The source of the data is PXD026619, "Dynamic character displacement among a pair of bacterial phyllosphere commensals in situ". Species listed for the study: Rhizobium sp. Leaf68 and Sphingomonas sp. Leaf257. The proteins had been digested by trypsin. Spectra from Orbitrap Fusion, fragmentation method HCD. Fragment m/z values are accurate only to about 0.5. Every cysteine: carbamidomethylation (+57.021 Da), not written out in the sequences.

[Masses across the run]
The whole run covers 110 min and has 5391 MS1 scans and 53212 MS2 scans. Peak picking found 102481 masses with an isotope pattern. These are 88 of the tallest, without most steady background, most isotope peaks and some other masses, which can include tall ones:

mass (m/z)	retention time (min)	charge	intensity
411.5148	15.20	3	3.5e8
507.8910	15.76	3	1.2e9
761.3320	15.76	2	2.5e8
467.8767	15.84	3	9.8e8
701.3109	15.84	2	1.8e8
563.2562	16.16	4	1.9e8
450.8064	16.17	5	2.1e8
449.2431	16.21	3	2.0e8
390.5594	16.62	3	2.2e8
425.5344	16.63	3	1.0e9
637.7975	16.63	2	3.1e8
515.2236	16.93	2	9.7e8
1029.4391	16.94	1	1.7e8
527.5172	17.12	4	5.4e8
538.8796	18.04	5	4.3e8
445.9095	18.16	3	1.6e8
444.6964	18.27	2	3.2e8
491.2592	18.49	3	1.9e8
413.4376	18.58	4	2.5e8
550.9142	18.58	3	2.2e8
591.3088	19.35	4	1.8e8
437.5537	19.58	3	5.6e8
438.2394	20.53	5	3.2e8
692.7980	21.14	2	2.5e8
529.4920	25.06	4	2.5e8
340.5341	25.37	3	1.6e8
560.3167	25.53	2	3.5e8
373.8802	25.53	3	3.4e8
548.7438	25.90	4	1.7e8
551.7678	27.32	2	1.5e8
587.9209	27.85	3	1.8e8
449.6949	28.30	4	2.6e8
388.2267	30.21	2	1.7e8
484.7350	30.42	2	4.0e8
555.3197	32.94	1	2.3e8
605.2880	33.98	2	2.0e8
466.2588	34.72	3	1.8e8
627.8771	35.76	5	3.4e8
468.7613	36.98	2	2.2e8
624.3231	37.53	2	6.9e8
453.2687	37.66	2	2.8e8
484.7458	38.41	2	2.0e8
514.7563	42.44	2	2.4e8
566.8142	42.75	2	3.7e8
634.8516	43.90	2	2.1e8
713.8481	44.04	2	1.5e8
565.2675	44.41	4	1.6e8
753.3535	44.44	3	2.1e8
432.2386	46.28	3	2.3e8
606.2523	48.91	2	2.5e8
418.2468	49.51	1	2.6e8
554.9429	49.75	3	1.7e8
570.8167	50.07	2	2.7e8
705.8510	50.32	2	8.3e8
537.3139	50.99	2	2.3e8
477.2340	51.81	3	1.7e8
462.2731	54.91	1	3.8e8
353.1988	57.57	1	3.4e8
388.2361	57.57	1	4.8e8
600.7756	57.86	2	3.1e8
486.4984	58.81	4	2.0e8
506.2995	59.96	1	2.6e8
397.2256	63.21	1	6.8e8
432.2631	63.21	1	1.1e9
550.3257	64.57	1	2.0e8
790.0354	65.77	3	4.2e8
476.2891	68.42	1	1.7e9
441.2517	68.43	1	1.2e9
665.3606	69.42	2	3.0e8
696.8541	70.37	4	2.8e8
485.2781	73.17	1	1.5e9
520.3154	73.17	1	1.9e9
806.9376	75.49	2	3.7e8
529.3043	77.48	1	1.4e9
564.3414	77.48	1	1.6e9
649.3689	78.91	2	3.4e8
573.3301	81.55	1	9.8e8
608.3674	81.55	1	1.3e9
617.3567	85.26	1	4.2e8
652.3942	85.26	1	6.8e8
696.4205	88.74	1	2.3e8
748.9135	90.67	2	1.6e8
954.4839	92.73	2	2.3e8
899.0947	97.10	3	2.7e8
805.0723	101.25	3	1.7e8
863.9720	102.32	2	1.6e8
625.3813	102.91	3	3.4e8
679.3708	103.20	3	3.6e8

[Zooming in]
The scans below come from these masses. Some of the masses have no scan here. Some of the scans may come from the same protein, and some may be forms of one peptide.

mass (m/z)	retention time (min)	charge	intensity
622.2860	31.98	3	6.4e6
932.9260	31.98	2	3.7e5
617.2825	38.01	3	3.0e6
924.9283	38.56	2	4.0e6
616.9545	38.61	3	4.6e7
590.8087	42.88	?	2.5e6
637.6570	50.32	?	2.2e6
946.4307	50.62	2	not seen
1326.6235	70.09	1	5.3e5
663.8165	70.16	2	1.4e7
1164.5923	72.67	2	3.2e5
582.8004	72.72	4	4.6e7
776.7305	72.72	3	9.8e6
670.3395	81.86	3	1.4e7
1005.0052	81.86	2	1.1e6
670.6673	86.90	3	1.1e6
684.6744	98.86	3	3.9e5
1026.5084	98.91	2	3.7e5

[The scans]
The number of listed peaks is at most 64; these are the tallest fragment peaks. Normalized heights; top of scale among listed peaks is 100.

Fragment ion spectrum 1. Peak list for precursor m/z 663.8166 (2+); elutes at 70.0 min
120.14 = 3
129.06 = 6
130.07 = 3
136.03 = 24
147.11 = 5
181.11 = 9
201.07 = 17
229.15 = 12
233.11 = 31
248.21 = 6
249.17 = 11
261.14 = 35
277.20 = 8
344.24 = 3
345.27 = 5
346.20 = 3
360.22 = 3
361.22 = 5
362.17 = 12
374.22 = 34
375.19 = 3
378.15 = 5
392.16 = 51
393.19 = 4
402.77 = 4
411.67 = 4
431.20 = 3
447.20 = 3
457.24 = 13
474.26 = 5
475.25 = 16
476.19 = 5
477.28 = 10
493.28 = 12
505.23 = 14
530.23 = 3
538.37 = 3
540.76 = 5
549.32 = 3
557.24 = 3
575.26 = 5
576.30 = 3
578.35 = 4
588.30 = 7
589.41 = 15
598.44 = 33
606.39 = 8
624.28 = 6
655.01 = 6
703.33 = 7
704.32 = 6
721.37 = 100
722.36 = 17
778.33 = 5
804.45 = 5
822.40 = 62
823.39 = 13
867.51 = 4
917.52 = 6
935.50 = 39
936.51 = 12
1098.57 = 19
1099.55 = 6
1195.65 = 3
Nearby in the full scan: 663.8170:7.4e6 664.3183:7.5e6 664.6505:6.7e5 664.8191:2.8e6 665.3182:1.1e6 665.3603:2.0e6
Fragment annotation:
  147.11 y1
  248.21 y2
  362.17 y3
  493.28 y4
  624.28 y5
  721.37 y6
  361.22 y6++
  822.40 y7
  935.50 y8
  1098.57 y9
  1195.65 y10
  598.44 y10++
  229.15 b2
  392.16 b3
  505.23 b4
  129.06 y1-H2O
  344.24 y3-H2O
  345.27 y3-NH3
  475.25 y4-H2O
  804.45 y7-H2O
  917.52 y8-H2O
  589.41 y10-H2O++
  374.22 b3-H2O
  588.30 b5-H2O
  201.07 a2
  477.28 a4
  578.35 a5
  655.01 precursor-H2O++
  136.03 imm Y
  393.19 b3 iso1
  722.36 y6 iso1
  823.39 y7 iso1
  936.51 y8 iso1
  1099.55 y9 iso1
Match: MPYLTPMMNTK
Conf.: high, 99%

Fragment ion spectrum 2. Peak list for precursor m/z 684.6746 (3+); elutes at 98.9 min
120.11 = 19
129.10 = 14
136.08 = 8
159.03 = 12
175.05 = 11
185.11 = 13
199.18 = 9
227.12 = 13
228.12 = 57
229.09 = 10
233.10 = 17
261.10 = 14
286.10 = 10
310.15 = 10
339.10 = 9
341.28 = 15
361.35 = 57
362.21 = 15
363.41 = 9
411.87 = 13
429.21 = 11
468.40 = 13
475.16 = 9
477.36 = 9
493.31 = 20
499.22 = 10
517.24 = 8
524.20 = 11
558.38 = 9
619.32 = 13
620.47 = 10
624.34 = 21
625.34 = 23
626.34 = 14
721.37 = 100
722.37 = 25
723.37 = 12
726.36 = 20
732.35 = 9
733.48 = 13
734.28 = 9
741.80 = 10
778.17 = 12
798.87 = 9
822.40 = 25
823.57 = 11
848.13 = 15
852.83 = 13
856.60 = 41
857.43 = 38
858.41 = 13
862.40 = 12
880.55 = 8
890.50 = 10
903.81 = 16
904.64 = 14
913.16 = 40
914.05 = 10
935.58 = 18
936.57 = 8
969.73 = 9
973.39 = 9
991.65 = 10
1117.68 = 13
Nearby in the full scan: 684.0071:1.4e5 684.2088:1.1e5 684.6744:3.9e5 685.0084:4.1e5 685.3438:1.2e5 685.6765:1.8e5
Against scan 1, this peptide measures about 725.38 Da heavier. Recurring here: that scan's y3, y4, y5, y6, y6++, y7 and y8. Shifted by that mass: that scan's b3 to 1117.68 (b9 here).
Fragment annotation:
  362.21 y3
  493.31 y4
  624.34 y5
  721.37 y6
  361.35 y6++
  822.40 y7
  411.87 y7++
  935.58 y8
  468.40 y8++
  741.80 y12++
  856.60 y14++
  913.16 y15++
  969.73 y16++
  228.12 b2
  341.28 b3
  726.36 b6
  429.21 b7++
  1117.68 b9
  129.10 y1-H2O
  136.08 imm Y
  722.37 y6 iso1
  823.57 y7 iso1
  936.57 y8 iso1
Match: [+43.0058]-AILNDRMPYLTPMMNTK
Conf.: fairly high, 85%

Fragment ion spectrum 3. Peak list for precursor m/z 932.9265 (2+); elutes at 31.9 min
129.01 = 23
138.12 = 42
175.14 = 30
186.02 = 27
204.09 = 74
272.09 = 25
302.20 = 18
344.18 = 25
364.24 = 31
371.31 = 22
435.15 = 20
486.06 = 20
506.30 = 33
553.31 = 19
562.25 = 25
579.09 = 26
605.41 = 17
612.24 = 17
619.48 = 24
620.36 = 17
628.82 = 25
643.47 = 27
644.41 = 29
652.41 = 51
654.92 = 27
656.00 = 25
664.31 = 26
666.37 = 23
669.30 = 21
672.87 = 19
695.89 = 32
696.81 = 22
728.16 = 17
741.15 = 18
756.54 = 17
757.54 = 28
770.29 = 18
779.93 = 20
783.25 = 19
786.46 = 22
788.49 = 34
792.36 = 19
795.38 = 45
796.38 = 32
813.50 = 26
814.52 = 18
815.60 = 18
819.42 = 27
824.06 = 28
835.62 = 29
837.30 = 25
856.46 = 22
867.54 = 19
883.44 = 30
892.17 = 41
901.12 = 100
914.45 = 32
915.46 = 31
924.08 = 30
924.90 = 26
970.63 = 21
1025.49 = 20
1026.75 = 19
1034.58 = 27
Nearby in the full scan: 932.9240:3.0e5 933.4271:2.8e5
Fragment annotation:
  175.14 y1
  435.15 y3
  506.30 y4
  643.47 y5
  757.54 y6
  1034.58 y8
  553.31 y9++
  652.41 y11++
  695.89 y12++
  788.49 y14++
  824.06 y15++
  867.54 y16++
  562.25 b6
  272.09 b3-H2O
  813.50 b9-H2O
  924.08 precursor-H2O++
Match: MSAGQSPTANYNHALM[+15.9949]R
Conf.: high, 99%

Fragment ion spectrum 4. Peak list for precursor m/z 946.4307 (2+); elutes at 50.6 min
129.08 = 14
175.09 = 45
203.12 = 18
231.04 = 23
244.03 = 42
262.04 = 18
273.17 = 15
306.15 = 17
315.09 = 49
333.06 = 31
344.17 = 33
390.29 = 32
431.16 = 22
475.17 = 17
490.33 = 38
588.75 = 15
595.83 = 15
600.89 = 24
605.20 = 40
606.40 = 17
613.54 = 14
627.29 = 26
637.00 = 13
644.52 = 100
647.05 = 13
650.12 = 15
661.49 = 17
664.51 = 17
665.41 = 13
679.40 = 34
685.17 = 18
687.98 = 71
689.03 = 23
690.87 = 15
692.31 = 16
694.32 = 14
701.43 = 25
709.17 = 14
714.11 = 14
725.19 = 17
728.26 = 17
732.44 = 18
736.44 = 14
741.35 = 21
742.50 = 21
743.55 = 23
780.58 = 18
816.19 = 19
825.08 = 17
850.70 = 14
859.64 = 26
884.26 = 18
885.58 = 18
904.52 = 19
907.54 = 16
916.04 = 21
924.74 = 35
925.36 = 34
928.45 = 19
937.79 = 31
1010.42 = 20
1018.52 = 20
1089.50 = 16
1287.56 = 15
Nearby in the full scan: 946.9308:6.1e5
Fragment annotation:
  175.09 y1
  306.15 y2
  490.33 y4
  627.29 y5
  741.35 y6
  904.52 y7
  1018.52 y8
  1089.50 y9
  595.83 y10++
  1287.56 y11
  644.52 y11++
  687.98 y12++
  780.58 y14++
  262.04 b2
  333.06 b3
  390.29 b4
  605.20 b6
  244.03 b2-H2O
  315.09 b3-H2O
  685.17 b7-NH3
  859.64 y16++ or b16++
  937.79 precursor-H2O++
  606.40 b6 iso1
Match: [+43.0058]-MSAGQSPTANYNHALMR
Conf.: fairly high, 90%

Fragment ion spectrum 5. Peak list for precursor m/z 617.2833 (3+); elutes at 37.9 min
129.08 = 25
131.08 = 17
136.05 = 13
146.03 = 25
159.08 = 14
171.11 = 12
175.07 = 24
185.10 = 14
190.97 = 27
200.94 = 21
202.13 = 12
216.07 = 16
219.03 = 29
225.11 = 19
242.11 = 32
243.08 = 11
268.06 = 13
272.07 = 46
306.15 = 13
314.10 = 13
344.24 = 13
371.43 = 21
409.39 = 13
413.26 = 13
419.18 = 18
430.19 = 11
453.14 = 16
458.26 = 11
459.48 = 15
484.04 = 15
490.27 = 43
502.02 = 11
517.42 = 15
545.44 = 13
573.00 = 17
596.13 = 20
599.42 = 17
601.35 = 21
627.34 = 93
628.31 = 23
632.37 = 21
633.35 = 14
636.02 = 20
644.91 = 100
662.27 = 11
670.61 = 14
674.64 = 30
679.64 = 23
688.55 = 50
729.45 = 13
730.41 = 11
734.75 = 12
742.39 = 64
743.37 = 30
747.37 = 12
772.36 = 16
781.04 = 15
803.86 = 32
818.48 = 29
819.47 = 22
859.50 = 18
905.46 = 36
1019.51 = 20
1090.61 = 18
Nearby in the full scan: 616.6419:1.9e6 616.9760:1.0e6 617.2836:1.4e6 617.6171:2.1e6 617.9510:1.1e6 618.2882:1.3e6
Against scan 3, the neutral mass is about 15.01 Da lighter. Recurring here: that scan's y1. Shifted by that mass, divided by the ion's charge: scan 3's y6 to 742.39, y8 to 1019.51, y11++ to 644.91, y12++ to 688.55, y14++ to 781.04.
Fragment annotation:
  175.07 y1
  306.15 y2
  419.18 y3
  490.27 y4
  627.34 y5
  742.39 y6
  905.46 y7
  1019.51 y8
  1090.61 y9
  644.91 y11++
  688.55 y12++
  781.04 y14++
  219.03 b2
  272.07 b3-H2O
  136.05 imm Y
  628.31 y5 iso1
  743.37 y6 iso1
Match: MSAGQSPTANYN[+0.9840]HALMR
Conf.: high, 99%

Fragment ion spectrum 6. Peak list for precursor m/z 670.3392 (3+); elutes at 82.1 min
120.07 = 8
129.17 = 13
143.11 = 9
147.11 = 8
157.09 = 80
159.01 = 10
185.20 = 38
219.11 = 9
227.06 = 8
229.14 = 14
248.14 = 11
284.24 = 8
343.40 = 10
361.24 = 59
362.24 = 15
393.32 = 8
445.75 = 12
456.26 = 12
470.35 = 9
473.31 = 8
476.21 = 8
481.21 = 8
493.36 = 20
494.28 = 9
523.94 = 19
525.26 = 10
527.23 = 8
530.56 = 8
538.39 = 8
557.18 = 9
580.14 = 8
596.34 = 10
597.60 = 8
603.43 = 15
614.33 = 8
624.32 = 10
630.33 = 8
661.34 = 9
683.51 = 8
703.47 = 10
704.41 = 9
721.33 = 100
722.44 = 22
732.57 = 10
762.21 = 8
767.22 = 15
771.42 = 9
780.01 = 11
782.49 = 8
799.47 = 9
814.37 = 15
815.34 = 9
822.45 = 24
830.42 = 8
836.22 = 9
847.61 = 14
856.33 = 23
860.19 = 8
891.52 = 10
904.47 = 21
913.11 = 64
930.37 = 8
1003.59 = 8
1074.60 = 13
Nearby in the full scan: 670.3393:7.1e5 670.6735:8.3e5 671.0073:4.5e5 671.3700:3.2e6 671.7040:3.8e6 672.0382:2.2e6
Against scan 2, the neutral mass is about 43.01 Da lighter. Shared peaks include scan 2's y3, y4, y5, y6, y6++, y7, y14++ and y15++. Shifted by that mass: that scan's b2 to 185.20, b6 to 683.51, b9 to 1074.60.
Fragment annotation:
  147.11 y1
  248.14 y2
  362.24 y3
  493.36 y4
  624.32 y5
  721.33 y6
  361.24 y6++
  822.45 y7
  799.47 y13++
  856.33 y14++
  913.11 y15++
  185.20 b2
  527.23 b5
  683.51 b6
  814.37 b7
  456.26 b8++
  1074.60 b9
  129.17 y1-H2O
  476.21 y4-NH3
  847.61 y14-H2O++
  157.09 a2
  494.28 y4 iso1
  722.44 y6 iso1
  815.34 b7 iso1
Match: AILNDRMPYLTPMMNTK
Conf.: high, 99%

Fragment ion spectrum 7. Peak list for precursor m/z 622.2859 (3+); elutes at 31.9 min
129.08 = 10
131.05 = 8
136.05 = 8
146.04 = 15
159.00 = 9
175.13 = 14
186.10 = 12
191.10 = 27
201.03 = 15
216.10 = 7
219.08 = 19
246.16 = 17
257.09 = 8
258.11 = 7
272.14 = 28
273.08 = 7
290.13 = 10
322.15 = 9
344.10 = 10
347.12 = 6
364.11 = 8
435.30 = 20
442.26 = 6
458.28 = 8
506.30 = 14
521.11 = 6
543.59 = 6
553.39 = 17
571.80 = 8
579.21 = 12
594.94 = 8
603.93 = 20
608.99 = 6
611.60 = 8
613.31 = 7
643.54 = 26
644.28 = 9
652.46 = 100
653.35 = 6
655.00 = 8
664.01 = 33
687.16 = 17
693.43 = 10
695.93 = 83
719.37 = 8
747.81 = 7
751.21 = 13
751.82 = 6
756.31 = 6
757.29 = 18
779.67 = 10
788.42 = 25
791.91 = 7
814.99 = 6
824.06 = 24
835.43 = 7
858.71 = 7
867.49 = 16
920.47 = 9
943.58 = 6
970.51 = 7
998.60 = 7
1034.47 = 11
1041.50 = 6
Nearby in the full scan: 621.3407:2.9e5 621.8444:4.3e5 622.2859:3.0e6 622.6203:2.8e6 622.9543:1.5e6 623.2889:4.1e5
Same neutral mass as scan 3, in a different charge state and at about the same time. Recurring here: that scan's y6, y8, y9++, y11++, y12++, y14++, y15++ and y16++.
Fragment annotation:
  175.13 y1
  322.15 y2
  435.30 y3
  506.30 y4
  757.29 y6
  920.47 y7
  1034.47 y8
  553.39 y9++
  603.93 y10++
  652.46 y11++
  695.93 y12++
  788.42 y14++
  824.06 y15++
  867.49 y16++
  219.08 b2
  290.13 b3
  347.12 b4
  594.94 y10-H2O++
  814.99 y15-H2O++
  201.03 b2-H2O
  272.14 b3-H2O
  191.10 a2
  643.54 y11-H2O++ or y5
  136.05 imm Y
Match: MSAGQSPTANYNHALM[+15.9949]R
Conf.: high, 99%

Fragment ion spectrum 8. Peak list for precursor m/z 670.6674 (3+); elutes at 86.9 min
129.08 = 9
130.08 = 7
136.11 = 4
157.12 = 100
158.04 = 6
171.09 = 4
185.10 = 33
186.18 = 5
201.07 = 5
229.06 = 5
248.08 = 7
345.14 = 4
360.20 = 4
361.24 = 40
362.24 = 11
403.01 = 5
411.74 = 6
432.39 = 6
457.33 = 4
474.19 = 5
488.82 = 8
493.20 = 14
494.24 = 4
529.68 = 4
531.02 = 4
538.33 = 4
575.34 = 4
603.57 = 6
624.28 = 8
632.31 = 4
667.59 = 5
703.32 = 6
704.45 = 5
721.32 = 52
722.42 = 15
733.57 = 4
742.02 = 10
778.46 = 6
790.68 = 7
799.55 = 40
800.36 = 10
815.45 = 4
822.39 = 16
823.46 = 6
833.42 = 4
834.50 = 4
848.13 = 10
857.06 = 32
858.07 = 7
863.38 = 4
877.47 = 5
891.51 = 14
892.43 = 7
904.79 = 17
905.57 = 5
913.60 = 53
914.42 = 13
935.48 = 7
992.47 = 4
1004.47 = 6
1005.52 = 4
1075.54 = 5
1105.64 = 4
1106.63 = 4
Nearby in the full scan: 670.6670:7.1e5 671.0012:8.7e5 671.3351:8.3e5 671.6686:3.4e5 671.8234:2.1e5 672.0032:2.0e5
Relative to scan 6, the neutral mass is about 0.98 Da heavier. Recurring here: that scan's y3, y4, y5, y6, y6++, y7, y13++ and y15++.
Fragment annotation:
  248.08 y2
  362.24 y3
  493.20 y4
  624.28 y5
  721.32 y6
  361.24 y6++
  822.39 y7
  411.74 y7++
  935.48 y8
  742.02 y12++
  799.55 y13++
  857.06 y14++
  913.60 y15++
  185.10 b2
  815.45 b7
  1075.54 b9
  538.33 b9++
  129.08 y1-H2O
  345.14 y3-NH3
  703.32 y6-H2O
  848.13 y14-H2O++
  157.12 a2
  904.79 y15-H2O++ or y15-NH3++
  136.11 imm Y
  494.24 y4 iso1
  722.42 y6 iso1
  823.46 y7 iso1
Match: AILN[+0.9840]DRMPYLTPMMNTK
Conf.: fairly high, 90%

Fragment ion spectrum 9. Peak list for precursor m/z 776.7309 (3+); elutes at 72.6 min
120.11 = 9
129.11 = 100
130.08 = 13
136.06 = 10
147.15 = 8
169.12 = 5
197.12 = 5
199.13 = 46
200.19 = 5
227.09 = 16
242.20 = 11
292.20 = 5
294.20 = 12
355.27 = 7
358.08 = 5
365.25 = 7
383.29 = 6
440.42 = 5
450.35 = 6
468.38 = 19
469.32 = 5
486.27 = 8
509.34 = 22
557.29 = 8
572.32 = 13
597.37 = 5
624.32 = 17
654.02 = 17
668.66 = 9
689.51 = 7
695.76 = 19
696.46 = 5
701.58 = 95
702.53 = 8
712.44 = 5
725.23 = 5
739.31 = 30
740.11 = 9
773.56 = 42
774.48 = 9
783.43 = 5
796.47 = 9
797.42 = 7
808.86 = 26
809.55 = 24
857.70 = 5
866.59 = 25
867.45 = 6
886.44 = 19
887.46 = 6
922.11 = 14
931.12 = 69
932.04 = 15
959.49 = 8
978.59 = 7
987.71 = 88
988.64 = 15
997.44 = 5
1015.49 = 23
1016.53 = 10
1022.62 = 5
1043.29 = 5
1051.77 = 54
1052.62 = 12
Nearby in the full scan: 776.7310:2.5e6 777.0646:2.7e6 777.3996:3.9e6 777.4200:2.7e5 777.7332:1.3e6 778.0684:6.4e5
Fragment annotation:
  147.15 y1
  294.20 y2
  365.25 y3
  509.34 y5
  624.32 y6
  739.31 y7
  886.44 y8
  1015.49 y9
  572.32 y10++
  654.02 y11++
  689.51 y12++
  773.56 y14++
  808.86 y15++
  866.59 y16++
  931.12 y17++
  987.71 y18++
  1051.77 y19++
  701.58 y19+++
  355.27 b3
  468.38 b4
  597.37 b5
  712.44 b6
  783.43 b7
  1022.62 b10
  129.11 y1-H2O
  997.44 y9-H2O
  922.11 y17-H2O++
  978.59 y18-H2O++
  450.35 b4-H2O
  199.13 a2
  440.42 a4
  227.09 b2 or y4++
  120.11 imm F
  136.06 imm Y
  469.32 b4 iso1
  740.11 y7 iso1
  887.46 y8 iso1
  1016.53 y9 iso1
Match: IIKLEDAPAAYKEFDDGSAFK
Conf.: high, 99%

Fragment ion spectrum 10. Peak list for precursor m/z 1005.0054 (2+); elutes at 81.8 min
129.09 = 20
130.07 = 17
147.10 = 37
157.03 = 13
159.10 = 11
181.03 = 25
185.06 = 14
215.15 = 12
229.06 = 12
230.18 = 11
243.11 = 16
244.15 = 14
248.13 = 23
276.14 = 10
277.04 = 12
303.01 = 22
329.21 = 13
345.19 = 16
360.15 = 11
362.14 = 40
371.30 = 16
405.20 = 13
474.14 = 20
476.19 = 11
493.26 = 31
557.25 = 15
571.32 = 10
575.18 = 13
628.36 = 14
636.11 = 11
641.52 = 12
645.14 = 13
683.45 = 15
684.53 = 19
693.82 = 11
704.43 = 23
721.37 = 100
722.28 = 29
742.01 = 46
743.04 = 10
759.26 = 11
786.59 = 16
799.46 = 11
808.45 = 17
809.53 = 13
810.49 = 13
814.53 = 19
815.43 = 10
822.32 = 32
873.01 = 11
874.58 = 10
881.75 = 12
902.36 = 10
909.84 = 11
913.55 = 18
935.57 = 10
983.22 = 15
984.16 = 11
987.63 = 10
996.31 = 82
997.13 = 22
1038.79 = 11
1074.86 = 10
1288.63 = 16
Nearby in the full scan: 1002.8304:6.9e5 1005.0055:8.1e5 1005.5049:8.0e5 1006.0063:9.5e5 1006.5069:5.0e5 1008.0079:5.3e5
Same neutral mass as scan 6, at another charge and at about the same time. Shared peaks include scan 6's b7, y1, y2, y3, y4, y6, y7 and y13++.
Fragment annotation:
  147.10 y1
  248.13 y2
  362.14 y3
  493.26 y4
  721.37 y6
  822.32 y7
  935.57 y8
  742.01 y12++
  799.46 y13++
  185.06 b2
  683.45 b6
  814.53 b7
  1288.63 b11
  129.09 y1-H2O
  345.19 y3-NH3
  476.19 y4-NH3
  157.03 a2
  996.31 precursor-H2O++
  722.28 y6 iso1
  815.43 b7 iso1
Match: AILNDRMPYLTPMMNTK
Conf.: high, 99%

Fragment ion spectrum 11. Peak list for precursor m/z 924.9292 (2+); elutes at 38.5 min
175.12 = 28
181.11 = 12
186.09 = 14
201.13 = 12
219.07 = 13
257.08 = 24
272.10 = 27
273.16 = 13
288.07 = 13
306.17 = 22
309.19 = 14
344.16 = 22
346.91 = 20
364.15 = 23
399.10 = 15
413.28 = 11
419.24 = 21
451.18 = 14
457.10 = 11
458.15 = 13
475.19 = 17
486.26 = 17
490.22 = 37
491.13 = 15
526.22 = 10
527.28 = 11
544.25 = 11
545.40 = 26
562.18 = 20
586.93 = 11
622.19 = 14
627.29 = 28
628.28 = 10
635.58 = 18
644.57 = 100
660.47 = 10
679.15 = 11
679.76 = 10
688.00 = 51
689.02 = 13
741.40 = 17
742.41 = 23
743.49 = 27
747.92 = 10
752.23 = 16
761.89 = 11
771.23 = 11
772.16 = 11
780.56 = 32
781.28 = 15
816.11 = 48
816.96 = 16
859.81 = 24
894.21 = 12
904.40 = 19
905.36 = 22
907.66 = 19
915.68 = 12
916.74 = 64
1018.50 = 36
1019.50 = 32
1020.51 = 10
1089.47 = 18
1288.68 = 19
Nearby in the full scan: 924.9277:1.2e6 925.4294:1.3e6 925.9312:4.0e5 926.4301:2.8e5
Compared with scan 5, the neutral mass is about 0.98 Da lighter. Recurring here: that scan's b2, y1, y2, y3, y4, y5, y11++ and y14++.
Fragment annotation:
  175.12 y1
  306.17 y2
  419.24 y3
  490.22 y4
  627.29 y5
  741.40 y6
  904.40 y7
  1018.50 y8
  1089.47 y9
  545.40 y9++
  644.57 y11++
  688.00 y12++
  780.56 y14++
  816.11 y15++
  219.07 b2
  475.19 b5
  562.18 b6
  288.07 y2-H2O
  272.10 b3-H2O
  457.10 b5-H2O
  458.15 b5-NH3
  544.25 b6-H2O
  916.74 precursor-NH3++
  491.13 y4 iso1
  628.28 y5 iso1
Match: MSAGQSPTANYNHALMR
Conf.: high, 99%

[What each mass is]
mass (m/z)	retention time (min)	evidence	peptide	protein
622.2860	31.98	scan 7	MSAGQSPTANYNHALM[+15.9949]R	Glutathione-independent formaldehyde dehydrogenase (A0A7Y7USL1)
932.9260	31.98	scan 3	MSAGQSPTANYNHALM[+15.9949]R	Glutathione-independent formaldehyde dehydrogenase (A0A7Y7USL1)
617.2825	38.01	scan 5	MSAGQSPTANYN[+0.9840]HALMR	Glutathione-independent formaldehyde dehydrogenase (A0A7Y7USL1)
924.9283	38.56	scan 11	MSAGQSPTANYNHALMR	Glutathione-independent formaldehyde dehydrogenase (A0A7Y7USL1)
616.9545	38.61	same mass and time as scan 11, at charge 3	MSAGQSPTANYNHALMR	Glutathione-independent formaldehyde dehydrogenase (A0A7Y7USL1)
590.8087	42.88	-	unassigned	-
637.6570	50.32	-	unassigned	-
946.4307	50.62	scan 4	[+43.0058]-MSAGQSPTANYNHALMR	Glutathione-independent formaldehyde dehydrogenase (A0A7Y7USL1)
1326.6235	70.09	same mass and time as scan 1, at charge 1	MPYLTPMMNTK	Glutathione-independent formaldehyde dehydrogenase (A0A7Y7USL1)
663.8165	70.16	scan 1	MPYLTPMMNTK	Glutathione-independent formaldehyde dehydrogenase (A0A7Y7USL1)
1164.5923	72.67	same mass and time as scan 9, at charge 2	IIKLEDAPAAYKEFDDGSAFK	Glutathione-independent formaldehyde dehydrogenase (A0A7Y7USL1)
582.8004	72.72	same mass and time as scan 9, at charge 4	IIKLEDAPAAYKEFDDGSAFK	Glutathione-independent formaldehyde dehydrogenase (A0A7Y7USL1)
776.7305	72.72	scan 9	IIKLEDAPAAYKEFDDGSAFK	Glutathione-independent formaldehyde dehydrogenase (A0A7Y7USL1)
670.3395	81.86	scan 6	AILNDRMPYLTPMMNTK	Glutathione-independent formaldehyde dehydrogenase (A0A7Y7USL1)
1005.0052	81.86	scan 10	AILNDRMPYLTPMMNTK	Glutathione-independent formaldehyde dehydrogenase (A0A7Y7USL1)
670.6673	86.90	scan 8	AILN[+0.9840]DRMPYLTPMMNTK	Glutathione-independent formaldehyde dehydrogenase (A0A7Y7USL1)
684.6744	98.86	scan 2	[+43.0058]-AILNDRMPYLTPMMNTK	Glutathione-independent formaldehyde dehydrogenase (A0A7Y7USL1)
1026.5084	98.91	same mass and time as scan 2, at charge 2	[+43.0058]-AILNDRMPYLTPMMNTK	Glutathione-independent formaldehyde dehydrogenase (A0A7Y7USL1)

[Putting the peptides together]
- Scans 1, 2, 3, 4, 5, 6, 7, 8, 9, 10 and 11: 4 peptides of Glutathione-independent formaldehyde dehydrogenase (HLV41_18970, A0A7Y7USL1, Sphingomonas sanguinis). These scans cover residues 339-393 of its 404 residues.